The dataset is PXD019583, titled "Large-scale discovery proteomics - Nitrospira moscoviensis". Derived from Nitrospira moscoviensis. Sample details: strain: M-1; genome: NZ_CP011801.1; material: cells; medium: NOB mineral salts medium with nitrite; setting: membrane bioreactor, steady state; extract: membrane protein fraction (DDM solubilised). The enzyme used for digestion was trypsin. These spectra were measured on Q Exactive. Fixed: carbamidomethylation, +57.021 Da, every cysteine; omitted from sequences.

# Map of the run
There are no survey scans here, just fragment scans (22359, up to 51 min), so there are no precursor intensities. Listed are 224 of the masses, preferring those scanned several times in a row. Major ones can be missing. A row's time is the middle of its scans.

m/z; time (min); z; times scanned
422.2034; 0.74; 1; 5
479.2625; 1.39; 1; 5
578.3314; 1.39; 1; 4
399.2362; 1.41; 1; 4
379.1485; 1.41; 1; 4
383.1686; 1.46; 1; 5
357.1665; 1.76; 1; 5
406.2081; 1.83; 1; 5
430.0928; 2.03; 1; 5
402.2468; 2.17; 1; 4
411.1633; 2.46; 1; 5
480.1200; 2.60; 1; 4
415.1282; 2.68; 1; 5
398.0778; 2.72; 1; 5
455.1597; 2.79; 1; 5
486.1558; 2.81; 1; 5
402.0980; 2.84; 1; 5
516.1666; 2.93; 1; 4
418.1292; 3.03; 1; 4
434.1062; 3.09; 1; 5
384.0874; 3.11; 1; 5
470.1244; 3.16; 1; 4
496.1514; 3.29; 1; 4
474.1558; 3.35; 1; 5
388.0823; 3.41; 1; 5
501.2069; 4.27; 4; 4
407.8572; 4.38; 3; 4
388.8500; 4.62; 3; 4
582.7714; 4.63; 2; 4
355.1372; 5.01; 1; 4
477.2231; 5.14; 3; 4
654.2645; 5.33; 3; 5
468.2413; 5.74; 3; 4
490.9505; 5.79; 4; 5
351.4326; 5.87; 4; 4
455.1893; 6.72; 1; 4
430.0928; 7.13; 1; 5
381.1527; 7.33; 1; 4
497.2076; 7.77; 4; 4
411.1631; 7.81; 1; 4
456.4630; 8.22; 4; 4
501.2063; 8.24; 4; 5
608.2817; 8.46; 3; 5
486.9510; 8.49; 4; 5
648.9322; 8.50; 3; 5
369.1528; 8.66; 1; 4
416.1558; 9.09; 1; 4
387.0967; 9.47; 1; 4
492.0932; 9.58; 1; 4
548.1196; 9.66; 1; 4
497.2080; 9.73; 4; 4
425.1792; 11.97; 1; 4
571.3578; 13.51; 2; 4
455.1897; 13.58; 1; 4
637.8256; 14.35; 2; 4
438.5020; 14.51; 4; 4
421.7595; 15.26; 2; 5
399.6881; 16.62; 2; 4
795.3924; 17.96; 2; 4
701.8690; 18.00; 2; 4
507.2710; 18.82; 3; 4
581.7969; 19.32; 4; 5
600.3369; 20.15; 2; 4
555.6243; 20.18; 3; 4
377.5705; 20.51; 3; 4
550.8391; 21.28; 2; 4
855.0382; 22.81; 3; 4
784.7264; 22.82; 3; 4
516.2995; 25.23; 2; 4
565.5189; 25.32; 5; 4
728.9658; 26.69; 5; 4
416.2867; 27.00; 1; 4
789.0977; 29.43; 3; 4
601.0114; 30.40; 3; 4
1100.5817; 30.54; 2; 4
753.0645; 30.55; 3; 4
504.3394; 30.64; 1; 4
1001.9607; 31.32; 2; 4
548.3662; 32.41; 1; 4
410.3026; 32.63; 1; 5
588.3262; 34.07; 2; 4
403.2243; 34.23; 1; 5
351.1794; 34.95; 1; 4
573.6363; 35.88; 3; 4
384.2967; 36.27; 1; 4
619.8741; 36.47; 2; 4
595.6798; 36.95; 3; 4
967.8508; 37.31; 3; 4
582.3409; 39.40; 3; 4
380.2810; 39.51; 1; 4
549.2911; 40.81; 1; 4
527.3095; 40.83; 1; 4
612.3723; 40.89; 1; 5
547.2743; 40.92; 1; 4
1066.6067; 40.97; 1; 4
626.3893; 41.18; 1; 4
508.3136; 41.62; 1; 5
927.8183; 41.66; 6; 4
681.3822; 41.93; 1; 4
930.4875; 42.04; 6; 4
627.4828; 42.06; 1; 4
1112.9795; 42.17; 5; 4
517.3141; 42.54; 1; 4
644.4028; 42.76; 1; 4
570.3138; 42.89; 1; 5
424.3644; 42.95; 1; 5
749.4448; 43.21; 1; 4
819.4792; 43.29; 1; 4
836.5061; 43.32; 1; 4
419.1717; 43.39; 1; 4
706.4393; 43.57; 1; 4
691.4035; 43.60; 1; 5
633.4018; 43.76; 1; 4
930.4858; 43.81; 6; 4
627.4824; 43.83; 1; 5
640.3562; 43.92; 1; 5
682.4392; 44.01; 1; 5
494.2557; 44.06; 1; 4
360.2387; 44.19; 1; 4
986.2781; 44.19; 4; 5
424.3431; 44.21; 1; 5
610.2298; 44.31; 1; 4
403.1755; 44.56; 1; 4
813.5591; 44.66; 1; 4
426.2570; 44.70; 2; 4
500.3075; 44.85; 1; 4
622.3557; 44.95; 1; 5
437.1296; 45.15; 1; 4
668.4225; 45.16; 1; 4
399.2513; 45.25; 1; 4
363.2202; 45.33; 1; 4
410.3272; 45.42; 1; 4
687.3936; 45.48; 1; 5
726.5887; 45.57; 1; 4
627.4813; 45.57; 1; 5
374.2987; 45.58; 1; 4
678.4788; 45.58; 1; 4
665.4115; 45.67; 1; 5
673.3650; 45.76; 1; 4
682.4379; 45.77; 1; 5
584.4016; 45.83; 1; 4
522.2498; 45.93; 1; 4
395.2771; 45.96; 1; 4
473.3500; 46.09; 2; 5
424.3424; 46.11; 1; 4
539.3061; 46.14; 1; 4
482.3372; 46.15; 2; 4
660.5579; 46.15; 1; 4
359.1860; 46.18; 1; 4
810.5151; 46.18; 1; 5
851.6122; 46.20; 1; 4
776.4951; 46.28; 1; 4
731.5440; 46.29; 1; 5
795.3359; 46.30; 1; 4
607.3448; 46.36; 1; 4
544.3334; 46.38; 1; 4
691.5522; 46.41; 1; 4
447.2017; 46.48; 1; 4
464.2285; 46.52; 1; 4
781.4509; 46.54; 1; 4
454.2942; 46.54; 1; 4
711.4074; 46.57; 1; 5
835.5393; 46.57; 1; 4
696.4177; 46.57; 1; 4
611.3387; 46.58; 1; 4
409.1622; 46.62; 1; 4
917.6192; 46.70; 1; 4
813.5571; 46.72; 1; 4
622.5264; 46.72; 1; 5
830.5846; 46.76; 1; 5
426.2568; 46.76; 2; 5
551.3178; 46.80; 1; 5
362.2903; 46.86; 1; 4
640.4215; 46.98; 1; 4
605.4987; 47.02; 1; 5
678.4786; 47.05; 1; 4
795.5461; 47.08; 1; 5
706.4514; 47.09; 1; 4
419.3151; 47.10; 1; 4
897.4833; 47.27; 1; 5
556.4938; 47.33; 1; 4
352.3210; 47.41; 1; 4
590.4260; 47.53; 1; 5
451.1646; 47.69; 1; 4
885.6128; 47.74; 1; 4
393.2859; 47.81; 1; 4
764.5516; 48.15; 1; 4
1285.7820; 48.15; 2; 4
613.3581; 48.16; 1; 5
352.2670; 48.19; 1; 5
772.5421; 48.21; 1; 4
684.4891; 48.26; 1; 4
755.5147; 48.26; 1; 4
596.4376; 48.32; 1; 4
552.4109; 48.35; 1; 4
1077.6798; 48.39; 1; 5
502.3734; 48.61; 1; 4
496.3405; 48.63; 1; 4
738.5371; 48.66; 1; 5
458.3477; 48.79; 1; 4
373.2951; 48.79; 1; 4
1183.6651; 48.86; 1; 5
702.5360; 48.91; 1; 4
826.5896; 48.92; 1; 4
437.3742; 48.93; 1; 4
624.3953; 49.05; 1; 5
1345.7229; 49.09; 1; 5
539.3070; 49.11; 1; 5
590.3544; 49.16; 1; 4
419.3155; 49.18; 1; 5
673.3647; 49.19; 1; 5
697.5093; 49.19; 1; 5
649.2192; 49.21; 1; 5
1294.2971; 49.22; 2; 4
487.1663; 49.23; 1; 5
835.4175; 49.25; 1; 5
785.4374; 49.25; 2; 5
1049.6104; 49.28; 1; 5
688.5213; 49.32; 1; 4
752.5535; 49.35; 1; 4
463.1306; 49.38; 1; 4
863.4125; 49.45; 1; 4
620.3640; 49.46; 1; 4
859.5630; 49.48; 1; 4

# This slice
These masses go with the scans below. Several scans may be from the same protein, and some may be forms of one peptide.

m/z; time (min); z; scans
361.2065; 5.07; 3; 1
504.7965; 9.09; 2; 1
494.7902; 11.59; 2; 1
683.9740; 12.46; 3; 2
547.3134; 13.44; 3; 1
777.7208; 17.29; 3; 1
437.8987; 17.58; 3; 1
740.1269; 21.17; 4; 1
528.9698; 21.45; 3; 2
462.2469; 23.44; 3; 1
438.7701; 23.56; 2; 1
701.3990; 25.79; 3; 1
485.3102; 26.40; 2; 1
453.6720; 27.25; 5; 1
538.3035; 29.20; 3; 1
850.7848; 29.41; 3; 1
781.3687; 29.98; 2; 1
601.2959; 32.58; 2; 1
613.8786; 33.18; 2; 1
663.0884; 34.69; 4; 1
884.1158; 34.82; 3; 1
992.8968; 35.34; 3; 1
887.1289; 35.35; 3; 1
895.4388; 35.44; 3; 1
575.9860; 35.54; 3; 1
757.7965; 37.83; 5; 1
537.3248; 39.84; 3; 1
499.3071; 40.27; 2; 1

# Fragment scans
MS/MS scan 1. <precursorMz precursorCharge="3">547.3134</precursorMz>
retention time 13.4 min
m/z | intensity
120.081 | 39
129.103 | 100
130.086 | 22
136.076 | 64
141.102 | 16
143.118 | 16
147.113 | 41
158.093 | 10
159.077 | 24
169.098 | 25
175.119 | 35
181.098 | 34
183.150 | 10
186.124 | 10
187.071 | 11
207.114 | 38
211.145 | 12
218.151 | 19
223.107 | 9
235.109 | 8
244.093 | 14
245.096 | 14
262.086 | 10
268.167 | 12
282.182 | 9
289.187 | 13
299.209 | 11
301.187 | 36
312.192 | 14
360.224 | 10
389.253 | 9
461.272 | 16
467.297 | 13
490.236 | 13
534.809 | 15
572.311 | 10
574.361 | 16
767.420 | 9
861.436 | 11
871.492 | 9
Ranking: not identified

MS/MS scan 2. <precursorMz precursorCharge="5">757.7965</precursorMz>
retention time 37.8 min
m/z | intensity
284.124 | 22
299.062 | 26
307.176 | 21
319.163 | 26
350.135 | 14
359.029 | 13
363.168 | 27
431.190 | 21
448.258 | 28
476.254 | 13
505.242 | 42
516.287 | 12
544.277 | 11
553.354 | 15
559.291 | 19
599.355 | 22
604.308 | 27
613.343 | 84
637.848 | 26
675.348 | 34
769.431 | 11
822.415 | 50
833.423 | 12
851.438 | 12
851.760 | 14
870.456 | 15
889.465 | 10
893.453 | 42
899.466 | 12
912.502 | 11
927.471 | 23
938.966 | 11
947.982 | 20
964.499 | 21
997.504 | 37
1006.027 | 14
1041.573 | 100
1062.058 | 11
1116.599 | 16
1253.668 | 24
Ranking: {"VVFSRPLTTDHPEADTQVKPGEFINIAFAVWDGK": "fairly confident"}
From: Putative nitrite oxidoreductase, membrane subunit (NITMOv2_0740, A0A0K2G877)
Peak identities: 822.415 [y7] | 893.453 [y8] | 505.242 [y4] | 997.504 [b18++] | 675.348 [y6] | 604.308 [y5] | 319.163 [y3] | 1253.668 [b11] | 284.124 [PGE internal] | 947.982 [b17++] | 1116.599 [b10] | 833.423 [b15++] | 851.438 [b23+++] | 544.277 [PGEFI internal] | 938.966 [b17-H2O++]

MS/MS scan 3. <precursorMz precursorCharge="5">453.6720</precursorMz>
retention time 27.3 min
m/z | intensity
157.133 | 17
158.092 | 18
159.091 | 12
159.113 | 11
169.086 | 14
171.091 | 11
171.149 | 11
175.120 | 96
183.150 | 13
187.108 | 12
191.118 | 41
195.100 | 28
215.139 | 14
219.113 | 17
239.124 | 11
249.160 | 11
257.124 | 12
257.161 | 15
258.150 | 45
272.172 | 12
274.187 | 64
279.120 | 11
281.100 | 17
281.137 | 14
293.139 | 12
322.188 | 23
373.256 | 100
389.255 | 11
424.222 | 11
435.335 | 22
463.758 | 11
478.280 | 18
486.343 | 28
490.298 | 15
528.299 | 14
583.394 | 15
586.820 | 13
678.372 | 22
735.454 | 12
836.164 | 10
Ranking: {"IAHGVIEAAKEVHINVPLVVR": "fairly confident"}
From: Succinate--CoA ligase [ADP-forming] subunit beta (sucC, A0A0K2G945)
Peak identities: 373.256 [y3] | 175.120 [y1] | 274.187 [y2] | 486.343 [y4] | 322.188 [b3] | 678.372 [b13++] | 478.280 [b5] | 158.092 [y1-NH3] | 157.133 [a2] | 257.161 [y2-NH3] | 583.394 [y5] | 528.299 [b15+++]

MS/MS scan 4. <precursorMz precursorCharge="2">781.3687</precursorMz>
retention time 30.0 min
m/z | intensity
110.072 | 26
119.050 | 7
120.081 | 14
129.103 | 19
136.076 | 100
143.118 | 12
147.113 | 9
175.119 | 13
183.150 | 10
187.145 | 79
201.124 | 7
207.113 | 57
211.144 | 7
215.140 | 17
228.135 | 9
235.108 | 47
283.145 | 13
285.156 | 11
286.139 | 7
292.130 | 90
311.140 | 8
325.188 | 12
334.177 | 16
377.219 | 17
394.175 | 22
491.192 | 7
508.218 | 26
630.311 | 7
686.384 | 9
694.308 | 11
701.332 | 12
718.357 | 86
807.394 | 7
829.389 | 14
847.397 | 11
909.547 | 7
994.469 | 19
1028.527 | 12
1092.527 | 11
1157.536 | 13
Ranking: {"AYGLYFEPLNCSK": "fairly confident"}
From: Peroxiredoxin (bcp2, A0A0K2GIB3)
Peak identities: 136.076 [imm(Y)] | 292.130 [b3] | 718.357 [y6] | 207.113 [a2] | 235.108 [b2] | 508.218 [y4] | 394.175 [y3] | 129.103 [y1-H2O] | 994.469 [y8] | 334.177 [YGL internal] | 120.081 [imm(F)] | 829.389 [y7-H2O] | 1157.536 [y9] | 283.145 [YF-CO internal] | 325.188 [PLN internal] | 701.332 [y6-NH3] | 847.397 [y7] | 183.150 [PL-CO internal] | 228.135 [LN internal] | 147.113 [y1] | 311.140 [YF internal] | 211.144 [PL internal] | 491.192 [y4-NH3]

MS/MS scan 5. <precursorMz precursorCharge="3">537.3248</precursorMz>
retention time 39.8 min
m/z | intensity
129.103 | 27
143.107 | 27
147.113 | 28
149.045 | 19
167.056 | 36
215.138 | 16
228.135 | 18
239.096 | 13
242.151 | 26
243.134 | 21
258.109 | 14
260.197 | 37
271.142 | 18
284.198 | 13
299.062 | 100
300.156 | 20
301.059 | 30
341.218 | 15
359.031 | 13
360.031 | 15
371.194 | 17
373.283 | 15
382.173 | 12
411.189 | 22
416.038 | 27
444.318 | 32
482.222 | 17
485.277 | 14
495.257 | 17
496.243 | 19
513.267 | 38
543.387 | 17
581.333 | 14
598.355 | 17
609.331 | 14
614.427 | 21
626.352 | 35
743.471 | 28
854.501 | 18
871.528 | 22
Ranking: {"IEGVNLLQEAVAILK": "confident"}
From: AsmA domain-containing protein (NITMOv2_0201, A0A0K2G6P0)
Peak identities: 513.267 [b5] | 260.197 [y2] | 626.352 [b6] | 444.318 [y4] | 147.113 [y1] | 743.471 [y7] | 129.103 [y1-H2O] | 242.151 [LQ internal] | 871.528 [y8] | 243.134 [b2] | 614.427 [y6] | 300.156 [b3] | 496.243 [b5-NH3] | 228.135 [NL internal] | 271.142 [GVN internal] | 854.501 [y8-NH3] | 371.194 [LQE internal] | 495.257 [b5-H2O] | 598.355 [a6] | 543.387 [y5] | 215.138 [a2] | 373.283 [y3] | 341.218 [NLL internal] | 258.109 [QE internal] | 609.331 [b6-NH3] | 284.198 [VAI internal]

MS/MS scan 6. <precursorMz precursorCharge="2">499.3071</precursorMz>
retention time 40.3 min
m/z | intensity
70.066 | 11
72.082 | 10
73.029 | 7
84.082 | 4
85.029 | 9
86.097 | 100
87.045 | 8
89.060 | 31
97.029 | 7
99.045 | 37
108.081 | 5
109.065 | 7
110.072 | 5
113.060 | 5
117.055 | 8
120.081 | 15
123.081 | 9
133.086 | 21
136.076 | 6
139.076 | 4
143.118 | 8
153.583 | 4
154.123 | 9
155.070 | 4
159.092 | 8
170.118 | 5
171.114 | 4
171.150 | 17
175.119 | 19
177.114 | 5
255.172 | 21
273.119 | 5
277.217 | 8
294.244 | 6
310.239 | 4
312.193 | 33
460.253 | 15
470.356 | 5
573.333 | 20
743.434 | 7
Ranking: {"(+27.99)-ILGLLAVDR": "fairly confident"}
From: AsmA domain-containing protein (NITMOv2_0201, A0A0K2G6P0)
Peak identities: 86.097 [imm(L/I)] | 312.193 [b3] | 255.172 [b2] | 573.333 [y5] | 175.119 [y1] | 460.253 [y4] | 72.082 [imm(V)] | 143.118 [LG-CO internal] | 743.434 [y7] | 273.119 [y2-NH3] | 171.114 [LG internal]

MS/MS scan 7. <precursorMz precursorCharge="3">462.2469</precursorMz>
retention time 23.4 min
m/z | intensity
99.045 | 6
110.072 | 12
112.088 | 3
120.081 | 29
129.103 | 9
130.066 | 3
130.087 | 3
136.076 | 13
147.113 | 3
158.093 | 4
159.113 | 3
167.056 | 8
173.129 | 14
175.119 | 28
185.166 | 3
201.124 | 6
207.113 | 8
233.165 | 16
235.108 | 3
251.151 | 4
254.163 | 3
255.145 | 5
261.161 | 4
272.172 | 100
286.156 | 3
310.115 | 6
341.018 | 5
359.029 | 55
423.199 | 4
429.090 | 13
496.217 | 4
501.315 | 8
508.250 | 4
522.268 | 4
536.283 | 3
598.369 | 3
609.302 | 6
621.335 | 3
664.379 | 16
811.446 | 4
Ranking: {"LSVGDHLLYDPR": "fairly confident"}
From: Proteasome-associated ATPase (arc, A0A0K2GG68)
Peak identities: 272.172 [y2] | 175.119 [y1] | 173.129 [a2] | 136.076 [imm(Y)] | 110.072 [imm(H)] | 201.124 [b2] | 310.115 [GDH internal] | 609.302 [b6] | 255.145 [y2-NH3] | 423.199 [GDHL internal] | 158.093 [y1-NH3] | 251.151 [HL internal] | 254.163 [y2-H2O] | 112.088 [imm(R-NH3)]

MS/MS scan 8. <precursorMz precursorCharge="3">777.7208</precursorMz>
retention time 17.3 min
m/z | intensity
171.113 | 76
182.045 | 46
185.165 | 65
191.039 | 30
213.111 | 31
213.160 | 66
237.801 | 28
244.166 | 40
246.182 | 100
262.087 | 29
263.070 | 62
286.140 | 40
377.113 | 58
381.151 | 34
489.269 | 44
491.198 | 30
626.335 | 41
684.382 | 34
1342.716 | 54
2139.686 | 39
Ranking: {"AVDM(+15.99)NAQGFGTLKVQEHQDVK": "fairly confident"}
From: Putative nitrite oxidoreductase, membrane subunit (NITMOv2_0740, A0A0K2G877)
Peak identities: 246.182 [y2] | 171.113 [b2] | 377.113 [DM(+15.99)N internal] | 489.269 [y4] | 286.140 [b3] | 381.151 [HQD internal]

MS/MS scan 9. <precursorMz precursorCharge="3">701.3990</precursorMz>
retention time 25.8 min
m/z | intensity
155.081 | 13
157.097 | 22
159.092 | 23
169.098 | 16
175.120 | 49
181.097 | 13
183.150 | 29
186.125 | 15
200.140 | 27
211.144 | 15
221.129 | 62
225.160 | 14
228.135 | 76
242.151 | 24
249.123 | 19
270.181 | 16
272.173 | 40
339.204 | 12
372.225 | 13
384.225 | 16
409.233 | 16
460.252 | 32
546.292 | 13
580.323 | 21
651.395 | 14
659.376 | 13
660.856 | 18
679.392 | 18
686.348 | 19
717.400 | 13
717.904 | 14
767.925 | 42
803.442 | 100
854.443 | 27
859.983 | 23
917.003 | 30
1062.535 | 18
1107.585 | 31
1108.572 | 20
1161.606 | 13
Ranking: {"GVLNIATIGRPGVPAPETPSR": "confident"}
From: AsmA domain-containing protein (NITMOv2_0201, A0A0K2G6P0)
Peak identities: 803.442 [y16++] | 228.135 [LN internal] | 175.120 [y1] | 767.925 [y15++] | 460.252 [y4] | 1107.585 [y11] | 917.003 [y18++] | 854.443 [y8] | 200.140 [LN-CO internal] | 859.983 [y17++] | 157.097 [b2] | 686.348 [y6] | 660.856 [y13++] | 169.098 [PA internal] | 270.181 [b3] | 384.225 [b4] | 717.904 [y14++ M+1] | 155.081 [PG internal] | 717.400 [y14++]

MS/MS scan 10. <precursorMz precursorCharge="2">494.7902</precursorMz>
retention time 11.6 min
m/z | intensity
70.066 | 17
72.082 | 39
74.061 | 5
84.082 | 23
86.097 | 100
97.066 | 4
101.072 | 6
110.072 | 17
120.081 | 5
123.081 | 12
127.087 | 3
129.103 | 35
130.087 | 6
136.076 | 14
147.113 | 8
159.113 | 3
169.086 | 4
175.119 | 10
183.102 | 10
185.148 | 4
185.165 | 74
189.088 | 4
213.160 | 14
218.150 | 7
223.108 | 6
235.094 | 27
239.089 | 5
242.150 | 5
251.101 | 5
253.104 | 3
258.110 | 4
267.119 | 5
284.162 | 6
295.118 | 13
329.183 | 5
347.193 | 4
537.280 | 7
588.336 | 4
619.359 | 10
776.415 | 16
Ranking: {"LVSTLQEAK": "confident"}
From: Proteasome-associated ATPase (arc, A0A0K2GG68)
Peak identities: 86.097 [imm(L/I)] | 185.165 [a2] | 72.082 [imm(V)] | 129.103 [y1-H2O] | 84.082 [imm(K-NH3)] | 776.415 [y7] | 213.160 [b2] | 147.113 [y1] | 218.150 [y2] | 101.072 [imm(Q)] | 130.087 [y1-NH3] | 74.061 [imm(T)] | 242.150 [LQ internal] | 329.183 [y3-H2O] | 588.336 [y5] | 347.193 [y3] | 258.110 [QE internal] | 189.088 [ST internal]

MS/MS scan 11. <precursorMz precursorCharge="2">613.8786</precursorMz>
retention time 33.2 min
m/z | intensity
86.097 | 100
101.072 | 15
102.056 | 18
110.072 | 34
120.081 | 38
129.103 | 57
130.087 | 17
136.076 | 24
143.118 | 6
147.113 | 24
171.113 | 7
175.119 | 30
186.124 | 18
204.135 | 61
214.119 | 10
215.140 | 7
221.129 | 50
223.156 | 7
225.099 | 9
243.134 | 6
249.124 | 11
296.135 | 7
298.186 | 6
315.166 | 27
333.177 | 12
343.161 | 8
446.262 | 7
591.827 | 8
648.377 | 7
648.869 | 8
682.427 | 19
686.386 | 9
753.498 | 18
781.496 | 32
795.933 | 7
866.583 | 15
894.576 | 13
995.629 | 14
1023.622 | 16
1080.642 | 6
Ranking: {"GAVAGLAKELLGK": "doubtful"}
From: Succinate--CoA ligase [ADP-forming] subunit beta (sucC, A0A0K2G945), if the peptide is right
Peak identities: 86.097 [imm(L/I)] | 204.135 [y2] | 129.103 [y1-H2O] | 147.113 [y1] | 102.056 [imm(E)] | 186.124 [y2-H2O] | 130.087 [y1-NH3] | 1023.622 [b11] | 101.072 [a2] | 995.629 [a11] | 1080.642 [b12]

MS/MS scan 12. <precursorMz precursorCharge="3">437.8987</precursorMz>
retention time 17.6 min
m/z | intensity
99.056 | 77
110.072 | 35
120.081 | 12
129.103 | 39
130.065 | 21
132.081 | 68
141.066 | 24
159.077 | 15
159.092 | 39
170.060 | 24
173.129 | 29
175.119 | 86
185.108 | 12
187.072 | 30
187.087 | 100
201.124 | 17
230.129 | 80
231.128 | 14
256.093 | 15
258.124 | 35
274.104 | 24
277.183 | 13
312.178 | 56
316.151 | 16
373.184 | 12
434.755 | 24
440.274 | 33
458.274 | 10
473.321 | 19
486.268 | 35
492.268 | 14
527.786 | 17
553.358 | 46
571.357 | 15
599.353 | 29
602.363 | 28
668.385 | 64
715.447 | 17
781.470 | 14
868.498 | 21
Ranking: {"AWADSLDLKHR": "confident"}
From: Peroxiredoxin (bcp2, A0A0K2GIB3)
Peak identities: 175.119 [y1] | 230.129 [a2] | 668.385 [y5] | 312.178 [y2] | 553.358 [y4] | 159.092 [imm(W)] | 258.124 [b2] | 110.072 [imm(H)] | 440.274 [y3] | 187.072 [AD internal] | 173.129 [SL-CO internal] | 434.755 [y7++] | 274.104 [ADS internal] | 868.498 [y7] | 527.786 [y9++] | 201.124 [SL internal] | 316.151 [DSL internal] | 256.093 [ADS-H2O internal] | 159.077 [AD-CO internal] | 781.470 [y6] | 492.268 [y8++] | 277.183 [y4++]

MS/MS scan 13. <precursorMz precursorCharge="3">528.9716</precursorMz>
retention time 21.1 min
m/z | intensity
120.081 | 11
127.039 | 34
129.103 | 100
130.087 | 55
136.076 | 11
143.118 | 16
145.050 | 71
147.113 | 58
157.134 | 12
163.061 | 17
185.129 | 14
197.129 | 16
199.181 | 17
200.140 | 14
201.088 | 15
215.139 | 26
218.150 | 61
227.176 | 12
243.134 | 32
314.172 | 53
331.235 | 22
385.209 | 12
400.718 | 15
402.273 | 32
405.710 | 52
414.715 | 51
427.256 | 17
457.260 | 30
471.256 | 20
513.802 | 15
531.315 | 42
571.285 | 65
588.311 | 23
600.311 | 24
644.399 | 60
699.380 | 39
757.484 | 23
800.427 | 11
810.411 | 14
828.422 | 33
Ranking: {"VAREDKEILEALAK": "confident"}
From: Peroxiredoxin (bcp2, A0A0K2GIB3)
Peak identities: 129.103 [y1-H2O] | 571.285 [b5] | 218.150 [y2] | 644.399 [y6] | 147.113 [y1] | 130.087 [y1-NH3] | 314.172 [LEA internal] | 405.710 [b7-H2O++] | 414.715 [b7++] | 531.315 [y5] | 699.380 [b6] | 828.422 [b7] | 402.273 [y4] | 243.134 [EI internal] | 215.139 [EI-CO internal] | 757.484 [y7] | 331.235 [y3] | 471.256 [b8++] | 199.181 [IL-CO internal] | 427.256 [ILEA internal] | 143.118 [a2] | 201.088 [EA internal] | 810.411 [b7-H2O] | 185.129 [AL internal] | 200.140 [y2-H2O] | 385.209 [EALA internal] | 227.176 [IL internal] | 157.134 [AL-CO internal] | 800.427 [a7]

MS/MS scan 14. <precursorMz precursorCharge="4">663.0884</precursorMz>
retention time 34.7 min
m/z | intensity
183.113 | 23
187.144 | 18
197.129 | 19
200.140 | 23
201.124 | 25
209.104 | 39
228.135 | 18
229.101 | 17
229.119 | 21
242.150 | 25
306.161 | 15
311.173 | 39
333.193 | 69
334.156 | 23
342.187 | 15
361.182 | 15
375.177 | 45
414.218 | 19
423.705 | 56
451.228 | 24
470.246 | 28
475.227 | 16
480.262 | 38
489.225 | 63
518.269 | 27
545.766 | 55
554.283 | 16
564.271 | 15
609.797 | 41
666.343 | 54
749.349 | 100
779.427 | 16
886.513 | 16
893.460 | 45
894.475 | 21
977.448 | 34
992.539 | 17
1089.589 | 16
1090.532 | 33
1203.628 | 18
Ranking: {"AHFAHGQPMLQVEGGPVNIWFWK": "confident"}
From: Putative nitrite oxidoreductase, membrane subunit (NITMOv2_0740, A0A0K2G877)
Peak identities: 749.349 [b7] | 333.193 [y2] | 489.225 [b9++] | 423.705 [b8++] | 545.766 [b10++] | 666.343 [y4] | 375.177 [b7++] | 893.460 [y6] | 609.797 [b11++] | 209.104 [b2] | 311.173 [PVN internal] | 480.262 [y3] | 977.448 [b9] | 1090.532 [b10] | 470.246 [QPML internal] | 242.150 [LQ internal] | 201.124 [VE-CO internal] | 200.140 [QV-CO internal] | 334.156 [WF internal] | 229.119 [VE internal] | 197.129 [PV internal] | 414.218 [NIW internal] | 1203.628 [y10] | 228.135 [QV internal] | 229.101 [PM internal] | 992.539 [y7] | 1089.589 [y8] | 779.427 [y5] | 342.187 [PML internal] | 564.271 [b5] | 306.161 [WF-CO internal]

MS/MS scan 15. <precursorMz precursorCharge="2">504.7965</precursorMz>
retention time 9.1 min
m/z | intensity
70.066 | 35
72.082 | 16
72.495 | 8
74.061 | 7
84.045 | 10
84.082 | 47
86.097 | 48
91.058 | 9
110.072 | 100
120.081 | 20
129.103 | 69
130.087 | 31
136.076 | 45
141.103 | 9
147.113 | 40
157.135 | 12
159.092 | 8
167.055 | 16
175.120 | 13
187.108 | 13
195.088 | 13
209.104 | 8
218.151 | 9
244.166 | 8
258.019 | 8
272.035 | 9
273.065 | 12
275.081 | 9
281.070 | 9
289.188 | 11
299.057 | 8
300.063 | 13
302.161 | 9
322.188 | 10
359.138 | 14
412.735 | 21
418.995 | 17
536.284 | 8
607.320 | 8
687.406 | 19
Ranking: {"IAHGVIEAAK": "confident"}
From: Succinate--CoA ligase [ADP-forming] subunit beta (sucC, A0A0K2G945)
Peak identities: 110.072 [imm(H)] | 129.103 [y1-H2O] | 86.097 [imm(L/I)] | 84.082 [imm(K-NH3)] | 147.113 [y1] | 130.087 [y1-NH3] | 412.735 [y8++] | 687.406 [y7] | 72.082 [imm(V)] | 195.088 [HG internal] | 157.135 [a2] | 289.188 [y3] | 84.045 [imm(E-H2O)] | 322.188 [b3] | 218.151 [y2] | 209.104 [AH internal]

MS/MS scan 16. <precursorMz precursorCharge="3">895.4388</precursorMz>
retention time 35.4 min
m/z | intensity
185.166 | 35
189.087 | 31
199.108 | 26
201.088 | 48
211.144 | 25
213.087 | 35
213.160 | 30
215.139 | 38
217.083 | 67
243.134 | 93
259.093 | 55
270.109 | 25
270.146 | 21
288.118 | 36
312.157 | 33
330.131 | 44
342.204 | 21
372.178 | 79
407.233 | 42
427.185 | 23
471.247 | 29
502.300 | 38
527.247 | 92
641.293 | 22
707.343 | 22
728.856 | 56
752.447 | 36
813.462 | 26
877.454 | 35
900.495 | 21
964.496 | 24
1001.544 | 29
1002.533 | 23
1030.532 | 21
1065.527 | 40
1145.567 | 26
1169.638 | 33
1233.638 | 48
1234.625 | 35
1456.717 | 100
Ranking: {"SEAEELVLEEVPDVDYDHIGGLQK": "fairly confident"}
From: Proteasome-associated ATPase (arc, A0A0K2GG68)
Peak identities: 1456.717 [y13] | 372.178 [EEL internal] | 217.083 [b2] | 728.856 [y13++] | 330.131 [EAE internal] | 502.300 [y5] | 752.447 [y7] | 288.118 [b3] | 1234.625 [y22++] | 312.157 [VPD internal] | 189.087 [a2] | 471.247 [EELV internal] | 1145.567 [y10] | 270.109 [b3-H2O] | 427.185 [PDVD internal] | 1030.532 [y9] | 342.204 [ELV internal]

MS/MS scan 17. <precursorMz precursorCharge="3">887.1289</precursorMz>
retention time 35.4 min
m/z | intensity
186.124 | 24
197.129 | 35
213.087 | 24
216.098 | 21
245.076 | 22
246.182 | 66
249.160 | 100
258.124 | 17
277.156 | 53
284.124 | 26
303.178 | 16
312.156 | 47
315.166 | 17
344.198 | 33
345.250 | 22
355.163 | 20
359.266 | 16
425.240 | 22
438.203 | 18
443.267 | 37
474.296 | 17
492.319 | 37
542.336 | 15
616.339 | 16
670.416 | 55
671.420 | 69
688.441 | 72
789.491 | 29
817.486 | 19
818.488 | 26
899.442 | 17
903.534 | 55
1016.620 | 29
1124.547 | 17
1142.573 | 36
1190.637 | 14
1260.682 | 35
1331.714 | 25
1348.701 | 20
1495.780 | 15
Ranking: {"GKEITSPDAATAWADELNTPVFVVK": "confident"}
From: Succinate--CoA ligase [ADP-forming] subunit beta (sucC, A0A0K2G945)
Peak identities: 688.441 [y6] | 671.420 [y6-NH3] | 246.182 [y2] | 903.534 [y8] | 443.267 [y8-H2O++] | 492.319 [y4] | 1142.573 [b12] | 1260.682 [y11] | 197.129 [PV internal] | 344.198 [PVF internal] | 1016.620 [y9] | 789.491 [y7] | 284.124 [PDA internal] | 1331.714 [y12] | 186.124 [b2] | 213.087 [PD internal] | 345.250 [y3] | 245.076 [DE internal] | 216.098 [NT internal] | 355.163 [PDAA internal] | 258.124 [AW internal] | 899.442 [b9] | 315.166 [b3] | 1124.547 [b12-H2O] | 616.339 [b6] | 542.336 [PVFVV internal]

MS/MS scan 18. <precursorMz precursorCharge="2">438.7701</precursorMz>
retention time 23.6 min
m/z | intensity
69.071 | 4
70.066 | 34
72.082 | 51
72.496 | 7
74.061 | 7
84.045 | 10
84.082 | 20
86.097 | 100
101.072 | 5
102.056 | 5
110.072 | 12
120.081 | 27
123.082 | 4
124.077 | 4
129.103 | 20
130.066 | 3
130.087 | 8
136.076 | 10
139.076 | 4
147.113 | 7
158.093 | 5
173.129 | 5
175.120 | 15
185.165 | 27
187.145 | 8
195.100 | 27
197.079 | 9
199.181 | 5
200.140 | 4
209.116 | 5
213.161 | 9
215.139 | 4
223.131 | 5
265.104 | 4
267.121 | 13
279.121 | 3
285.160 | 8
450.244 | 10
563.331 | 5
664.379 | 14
Ranking: {"VLTLGFRA": "tentative"}
From: Putative transcriptional regulator, AsnC family (NITMOv2_3512, A0A0K2GGE6), if the peptide is right
Peak identities: 86.097 [imm(L/I)] | 72.082 [imm(V)] | 185.165 [a2] | 120.081 [imm(F)] | 664.379 [y6] | 450.244 [y4] | 213.161 [b2] | 187.145 [LT-CO internal] | 74.061 [imm(T)] | 563.331 [y5] | 215.139 [LT internal]

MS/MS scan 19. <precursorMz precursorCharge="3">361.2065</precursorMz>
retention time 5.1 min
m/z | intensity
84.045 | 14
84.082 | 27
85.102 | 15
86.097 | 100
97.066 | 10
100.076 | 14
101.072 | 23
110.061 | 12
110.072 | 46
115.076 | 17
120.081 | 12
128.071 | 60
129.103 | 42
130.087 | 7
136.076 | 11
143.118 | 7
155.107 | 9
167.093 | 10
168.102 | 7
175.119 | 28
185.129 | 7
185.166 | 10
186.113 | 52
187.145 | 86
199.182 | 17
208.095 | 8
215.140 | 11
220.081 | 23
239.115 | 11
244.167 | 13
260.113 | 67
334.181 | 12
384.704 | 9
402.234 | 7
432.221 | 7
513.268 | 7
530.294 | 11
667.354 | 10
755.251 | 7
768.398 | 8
Ranking: {"TLVTHQTGPK": "confident"}
From: Succinate--CoA ligase [ADP-forming] subunit beta (sucC, A0A0K2G945)
Peak identities: 86.097 [imm(L/I)] | 187.145 [a2] | 110.072 [imm(H)] | 129.103 [y1-H2O] | 84.082 [imm(K-NH3)] | 101.072 [imm(Q)] | 84.045 [imm(Q-NH3)] | 244.167 [y2] | 334.181 [y6++] | 530.294 [y5] | 215.140 [b2] | 667.354 [y6] | 384.704 [y7++] | 768.398 [y7] | 402.234 [y4] | 130.087 [y1-NH3] | 513.268 [y5-NH3]

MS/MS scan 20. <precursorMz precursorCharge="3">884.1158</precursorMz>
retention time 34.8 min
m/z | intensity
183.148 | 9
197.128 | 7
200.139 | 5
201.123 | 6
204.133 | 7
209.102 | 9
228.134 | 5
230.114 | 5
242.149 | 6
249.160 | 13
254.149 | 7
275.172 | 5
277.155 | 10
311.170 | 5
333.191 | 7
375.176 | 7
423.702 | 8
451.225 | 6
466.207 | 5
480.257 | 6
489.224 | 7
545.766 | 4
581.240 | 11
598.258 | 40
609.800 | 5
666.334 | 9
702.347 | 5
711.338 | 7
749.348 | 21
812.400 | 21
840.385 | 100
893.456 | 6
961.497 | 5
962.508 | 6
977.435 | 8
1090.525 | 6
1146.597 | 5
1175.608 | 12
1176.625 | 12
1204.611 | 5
Ranking: not identified

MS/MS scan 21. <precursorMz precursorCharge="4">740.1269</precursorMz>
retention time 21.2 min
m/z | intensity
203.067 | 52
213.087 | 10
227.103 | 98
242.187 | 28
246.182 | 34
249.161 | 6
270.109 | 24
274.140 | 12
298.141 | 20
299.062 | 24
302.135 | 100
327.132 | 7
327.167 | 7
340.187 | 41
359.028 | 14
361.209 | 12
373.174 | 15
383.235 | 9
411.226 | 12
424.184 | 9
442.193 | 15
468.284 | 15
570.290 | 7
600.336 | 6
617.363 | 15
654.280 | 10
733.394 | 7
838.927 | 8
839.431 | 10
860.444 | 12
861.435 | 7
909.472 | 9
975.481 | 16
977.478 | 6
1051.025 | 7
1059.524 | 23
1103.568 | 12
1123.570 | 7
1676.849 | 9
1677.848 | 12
Ranking: {"SDVAPEIKPGDTAPDFTLKDQDQKDVK": "fairly confident"}
From: Peroxiredoxin (bcp2, A0A0K2GIB3)
Peak identities: 302.135 [b3] | 227.103 [PE internal] | 203.067 [b2] | 340.187 [PEI internal] | 246.182 [y2] | 242.187 [IK internal] | 270.109 [PGD internal] | 1059.524 [y19++] | 298.141 [APE internal] | 975.481 [y8] | 442.193 [PGDTA internal] | 617.363 [y5] | 373.174 [b4] | 468.284 [PEIK internal] | 1677.848 [y14 M+1] | 1103.568 [y9] | 274.140 [a3] | 411.226 [APEI internal] | 860.444 [y7] | 361.209 [y3] | 213.087 [PD internal] | 839.431 [y14++ M+1] | 1676.849 [y14] | 838.927 [y14++] | 1123.570 [y20++] | 600.336 [y5-NH3]

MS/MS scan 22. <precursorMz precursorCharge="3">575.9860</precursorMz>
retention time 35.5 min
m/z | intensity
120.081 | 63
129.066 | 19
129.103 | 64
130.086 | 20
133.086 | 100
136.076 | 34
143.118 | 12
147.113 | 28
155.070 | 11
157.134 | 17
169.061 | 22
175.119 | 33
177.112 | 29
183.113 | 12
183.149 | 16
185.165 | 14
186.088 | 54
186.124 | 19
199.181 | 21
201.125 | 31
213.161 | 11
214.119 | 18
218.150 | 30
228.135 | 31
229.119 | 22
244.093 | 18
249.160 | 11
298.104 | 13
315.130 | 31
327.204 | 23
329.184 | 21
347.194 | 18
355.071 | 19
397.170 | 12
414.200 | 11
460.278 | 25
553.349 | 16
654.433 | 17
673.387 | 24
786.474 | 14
Ranking: {"GQEVVLNEALNVIEAK": "confident"}
From: Proteasome-associated ATPase (arc, A0A0K2GG68)
Peak identities: 129.103 [y1-H2O] | 186.088 [b2] | 201.125 [y2-NH3] | 315.130 [b3] | 218.150 [y2] | 147.113 [y1] | 460.278 [y4] | 673.387 [y6] | 327.204 [VLN internal] | 169.061 [b2-NH3] | 329.184 [y3-H2O] | 130.086 [y1-NH3] | 347.194 [y3] | 786.474 [y7] | 298.104 [b3-NH3] | 397.170 [b4-NH3] | 414.200 [b4]

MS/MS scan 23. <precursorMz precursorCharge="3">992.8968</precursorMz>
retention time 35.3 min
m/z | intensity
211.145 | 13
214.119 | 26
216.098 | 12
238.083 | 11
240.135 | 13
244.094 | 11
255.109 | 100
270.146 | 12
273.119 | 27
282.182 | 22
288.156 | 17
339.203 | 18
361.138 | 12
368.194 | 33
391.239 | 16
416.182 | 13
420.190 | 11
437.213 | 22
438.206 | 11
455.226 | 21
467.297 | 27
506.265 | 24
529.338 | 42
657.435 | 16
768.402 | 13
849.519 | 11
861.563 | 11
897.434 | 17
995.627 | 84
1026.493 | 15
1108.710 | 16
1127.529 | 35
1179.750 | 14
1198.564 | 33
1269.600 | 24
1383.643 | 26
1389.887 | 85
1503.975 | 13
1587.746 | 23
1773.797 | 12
Ranking: {"NASISISSADINTAELPIALPLQKPVSVK": "fairly confident"}
From: AsmA domain-containing protein (NITMOv2_0201, A0A0K2G6P0)
Peak identities: 255.109 [b3-H2O] | 1389.887 [y13] | 995.627 [y9] | 529.338 [y5] | 368.194 [b4-H2O] | 467.297 [PLQK internal] | 273.119 [b3] | 282.182 [PIA internal] | 455.226 [b5-H2O] | 339.203 [PLQ internal] | 288.156 [SIS internal] | 657.435 [y6] | 1108.710 [y10] | 1179.750 [y11] | 211.145 [LP internal] | 416.182 [NTAE internal] | 361.138 [SSAD internal] | 216.098 [NT internal] | 270.146 [SIS-H2O internal]

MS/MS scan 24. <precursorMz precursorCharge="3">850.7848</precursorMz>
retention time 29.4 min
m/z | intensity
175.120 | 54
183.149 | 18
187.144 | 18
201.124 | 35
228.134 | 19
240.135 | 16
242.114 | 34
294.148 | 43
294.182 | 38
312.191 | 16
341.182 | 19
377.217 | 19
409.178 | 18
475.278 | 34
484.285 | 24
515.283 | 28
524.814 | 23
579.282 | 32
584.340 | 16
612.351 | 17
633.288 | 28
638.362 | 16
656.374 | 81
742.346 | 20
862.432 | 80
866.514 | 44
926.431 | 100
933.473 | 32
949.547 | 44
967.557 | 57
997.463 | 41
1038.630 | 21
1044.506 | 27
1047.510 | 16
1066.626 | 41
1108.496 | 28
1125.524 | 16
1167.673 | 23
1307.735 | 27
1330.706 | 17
Ranking: {"EGRVTLPLTVTGTVQAPSYGLDM(+15.99)K as its M+1 isotope": "confident"}
From: AsmA domain-containing protein (NITMOv2_0201, A0A0K2G6P0)
Peak identities: 926.431 [y8] | 656.374 [b6] | 862.432 [y8-CH4SO] | 967.557 [b9] | 949.547 [b9-H2O] | 866.514 [b8] | 294.148 [y2] | 1066.626 [b10] | 997.463 [y9] | 294.182 [TLP-H2O internal] | 201.124 [VT internal] | 475.278 [b9-H2O++] | 579.282 [y5] | 933.473 [y9-CH4SO] | 515.283 [y5-CH4SO] | 1108.496 [y10-NH3] | 633.288 [PSYGLD internal] | 1307.735 [b13-H2O] | 484.285 [b9++] | 524.814 [b10-H2O++] | 1167.673 [b11] | 1038.630 [a10] | 742.346 [y6] | 228.134 [VQ internal] | 377.217 [b7++] | 409.178 [y3] | 584.340 [b11++] | 638.362 [b6-H2O] | 312.191 [TLP internal] | 1125.524 [y10]

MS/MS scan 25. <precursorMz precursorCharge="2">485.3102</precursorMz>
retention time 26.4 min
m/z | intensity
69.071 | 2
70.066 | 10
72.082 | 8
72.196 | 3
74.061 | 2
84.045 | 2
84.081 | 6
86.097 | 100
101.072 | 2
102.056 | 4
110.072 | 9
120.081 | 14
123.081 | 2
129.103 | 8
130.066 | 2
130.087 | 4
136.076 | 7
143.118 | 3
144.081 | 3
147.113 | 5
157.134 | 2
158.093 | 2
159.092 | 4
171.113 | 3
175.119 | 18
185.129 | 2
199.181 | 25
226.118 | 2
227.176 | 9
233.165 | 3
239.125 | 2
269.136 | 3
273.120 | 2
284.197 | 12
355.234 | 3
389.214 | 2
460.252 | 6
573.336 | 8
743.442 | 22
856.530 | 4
Relative to scan 6, this peptide measures about 27.99 Da lighter. Shared peaks include scan 6's y1, y4, y5 and y7. Moved by the same mass: scan 6's b2 to 227.176, b3 to 284.197.
Ranking: {"ILGLLAVDR": "confident"}
From: AsmA domain-containing protein (NITMOv2_0201, A0A0K2G6P0)
Peak identities: 86.097 [imm(L/I)] | 199.181 [a2] | 743.442 [y7] | 175.119 [y1] | 284.197 [b3] | 227.176 [b2] | 72.082 [imm(V)] | 573.336 [y5] | 460.252 [y4] | 856.530 [y8] | 171.113 [LG internal] | 143.118 [LG-CO internal] | 355.234 [GLLA internal] | 185.129 [LA internal] | 158.093 [y1-NH3] | 273.120 [y2-NH3] | 157.134 [LA-CO internal] | 389.214 [y3]

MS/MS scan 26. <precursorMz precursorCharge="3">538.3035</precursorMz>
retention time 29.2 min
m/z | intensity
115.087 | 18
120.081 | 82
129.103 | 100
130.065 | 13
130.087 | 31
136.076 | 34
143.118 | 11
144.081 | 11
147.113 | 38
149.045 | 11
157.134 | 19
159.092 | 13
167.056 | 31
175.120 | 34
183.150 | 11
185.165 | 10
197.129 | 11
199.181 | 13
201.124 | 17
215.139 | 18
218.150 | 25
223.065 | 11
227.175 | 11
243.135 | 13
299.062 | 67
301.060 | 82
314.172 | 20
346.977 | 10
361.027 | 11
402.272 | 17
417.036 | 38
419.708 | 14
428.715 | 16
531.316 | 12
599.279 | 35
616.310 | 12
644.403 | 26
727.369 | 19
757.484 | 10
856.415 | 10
Against scan 13, this peptide measures about 28.00 Da heavier. Shared peaks include that scan's y1, y2, y4, y5, y6 and y7. Moved by the same mass, divided by the ion's charge: that scan's b5 to 599.279, b6 to 727.369, b7 to 856.415, b7++ to 428.715.
Ranking: {"(+27.99)-VAREDKEILEALAK": "leaning"}
From: Peroxiredoxin (bcp2, A0A0K2GIB3), if the peptide is right
Peak identities: 129.103 [y1-H2O] | 147.113 [y1] | 599.279 [b5] | 130.087 [y1-NH3] | 644.403 [y6] | 218.150 [y2] | 314.172 [LEA internal] | 727.369 [b6] | 402.272 [y4] | 201.124 [y2-NH3] | 428.715 [b7++] | 419.708 [b7-H2O++] | 531.316 [y5] | 757.484 [y7] | 856.415 [b7]

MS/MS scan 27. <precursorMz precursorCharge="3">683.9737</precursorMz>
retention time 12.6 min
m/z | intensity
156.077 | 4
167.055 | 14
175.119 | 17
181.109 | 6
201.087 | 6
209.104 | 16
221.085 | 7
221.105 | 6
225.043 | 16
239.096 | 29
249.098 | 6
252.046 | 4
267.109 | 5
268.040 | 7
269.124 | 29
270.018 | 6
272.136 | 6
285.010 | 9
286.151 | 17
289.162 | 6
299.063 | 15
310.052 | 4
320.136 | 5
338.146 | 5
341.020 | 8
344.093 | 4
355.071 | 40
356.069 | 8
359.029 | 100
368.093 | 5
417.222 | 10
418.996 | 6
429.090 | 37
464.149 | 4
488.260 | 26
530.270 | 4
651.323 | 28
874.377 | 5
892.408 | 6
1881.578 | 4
Ranking: no reliable match

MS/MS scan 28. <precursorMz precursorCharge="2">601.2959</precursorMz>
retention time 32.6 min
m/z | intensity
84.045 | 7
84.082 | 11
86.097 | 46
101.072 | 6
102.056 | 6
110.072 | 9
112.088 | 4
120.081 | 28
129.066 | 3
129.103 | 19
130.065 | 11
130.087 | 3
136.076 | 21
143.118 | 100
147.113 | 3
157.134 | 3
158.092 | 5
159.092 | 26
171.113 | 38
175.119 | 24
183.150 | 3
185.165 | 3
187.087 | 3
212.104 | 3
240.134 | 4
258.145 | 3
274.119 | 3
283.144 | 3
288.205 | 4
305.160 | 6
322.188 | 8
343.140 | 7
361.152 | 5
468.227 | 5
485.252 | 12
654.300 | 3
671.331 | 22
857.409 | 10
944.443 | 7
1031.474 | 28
Ranking: {"AVSSWWYFR": "confident"}
From: Putative nitrite oxidoreductase, membrane subunit (NITMOv2_0740, A0A0K2G877)
Peak identities: 143.118 [a2] | 171.113 [b2] | 1031.474 [y7] | 120.081 [imm(F)] | 159.092 [imm(W)] | 175.119 [y1] | 671.331 [y4] | 136.076 [imm(Y)] | 485.252 [y3] | 857.409 [y5] | 322.188 [y2] | 944.443 [y6] | 343.140 [SSW-H2O internal] | 305.160 [y2-NH3] | 468.227 [y3-NH3] | 361.152 [SSW internal] | 158.092 [y1-NH3] | 240.134 [b3-H2O] | 112.088 [imm(R-NH3)] | 258.145 [b3] | 274.119 [SW internal] | 654.300 [y4-NH3]

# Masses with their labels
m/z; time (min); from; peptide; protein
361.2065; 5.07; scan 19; TLVTHQTGPK; sucC
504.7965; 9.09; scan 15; IAHGVIEAAK; sucC
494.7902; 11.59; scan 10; LVSTLQEAK; arc
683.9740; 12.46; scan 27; unknown; -
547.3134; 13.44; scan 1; unknown; -
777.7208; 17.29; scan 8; AVDM(+15.99)NAQGFGTLKVQEHQDVK; Putative nitrite oxidoreductase, membrane subunit (A0A0K2G877)
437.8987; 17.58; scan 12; AWADSLDLKHR; bcp2
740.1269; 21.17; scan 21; SDVAPEIKPGDTAPDFTLKDQDQKDVK; bcp2
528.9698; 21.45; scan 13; VAREDKEILEALAK; bcp2
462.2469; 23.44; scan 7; LSVGDHLLYDPR; arc
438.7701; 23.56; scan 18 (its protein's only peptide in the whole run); VLTLGFRA (uncertain); Putative transcriptional regulator, AsnC family (A0A0K2GGE6), if the peptide is right (rests on one peptide)
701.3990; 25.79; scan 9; GVLNIATIGRPGVPAPETPSR; AsmA domain-containing protein (A0A0K2G6P0)
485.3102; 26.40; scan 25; ILGLLAVDR; AsmA domain-containing protein (A0A0K2G6P0)
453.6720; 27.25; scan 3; IAHGVIEAAKEVHINVPLVVR; sucC
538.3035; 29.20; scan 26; (+27.99)-VAREDKEILEALAK (uncertain); bcp2, if the peptide is right
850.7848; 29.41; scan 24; EGRVTLPLTVTGTVQAPSYGLDM(+15.99)K as its M+1 isotope; AsmA domain-containing protein (A0A0K2G6P0)
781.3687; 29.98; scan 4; AYGLYFEPLNCSK; bcp2
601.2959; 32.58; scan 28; AVSSWWYFR; Putative nitrite oxidoreductase, membrane subunit (A0A0K2G877)
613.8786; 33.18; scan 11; GAVAGLAKELLGK (only a guess); sucC, if the peptide is right
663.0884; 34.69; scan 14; AHFAHGQPMLQVEGGPVNIWFWK; Putative nitrite oxidoreductase, membrane subunit (A0A0K2G877)
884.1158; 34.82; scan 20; unknown; -
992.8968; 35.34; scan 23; NASISISSADINTAELPIALPLQKPVSVK; AsmA domain-containing protein (A0A0K2G6P0)
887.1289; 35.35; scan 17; GKEITSPDAATAWADELNTPVFVVK; sucC
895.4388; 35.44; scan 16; SEAEELVLEEVPDVDYDHIGGLQK; arc
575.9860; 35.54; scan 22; GQEVVLNEALNVIEAK; arc
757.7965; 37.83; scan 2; VVFSRPLTTDHPEADTQVKPGEFINIAFAVWDGK; Putative nitrite oxidoreductase, membrane subunit (A0A0K2G877)
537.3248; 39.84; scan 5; IEGVNLLQEAVAILK; AsmA domain-containing protein (A0A0K2G6P0)
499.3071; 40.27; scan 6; (+27.99)-ILGLLAVDR; AsmA domain-containing protein (A0A0K2G6P0)

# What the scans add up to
- Scans 2, 8, 14 and 28: 4 peptides of Putative nitrite oxidoreductase, membrane subunit (NITMOv2_0740, A0A0K2G877). These scans cover residues 126-148, 154-174, 186-219 and 234-242 of its 279 residues.
- Scans 3, 15, 17 and 19: 4 peptides of Succinate--CoA ligase [ADP-forming] subunit beta (sucC, A0A0K2G945). These scans cover residues 22-46, 80-89 and 331-351 of its 392 residues. Scan 11 may belong here too.
- Scans 4, 12, 13 and 21: 4 peptides of Peroxiredoxin (bcp2, A0A0K2GIB3). These scans cover residues 2-28, 85-95, 107-119 and 141-154 of its 156 residues. Scan 26 may belong here too.
- Scans 5, 6, 9, 23, 24 and 25: 5 peptides of AsmA domain-containing protein (NITMOv2_0201, A0A0K2G6P0). These scans cover residues 119-139, 151-159, 252-280, 384-398 and 481-504 of its 549 residues.
- Scans 7, 10, 16 and 22: 4 peptides of Proteasome-associated ATPase (arc, A0A0K2GG68). These scans cover residues 77-85, 142-157, 200-211 and 222-245 of its 589 residues.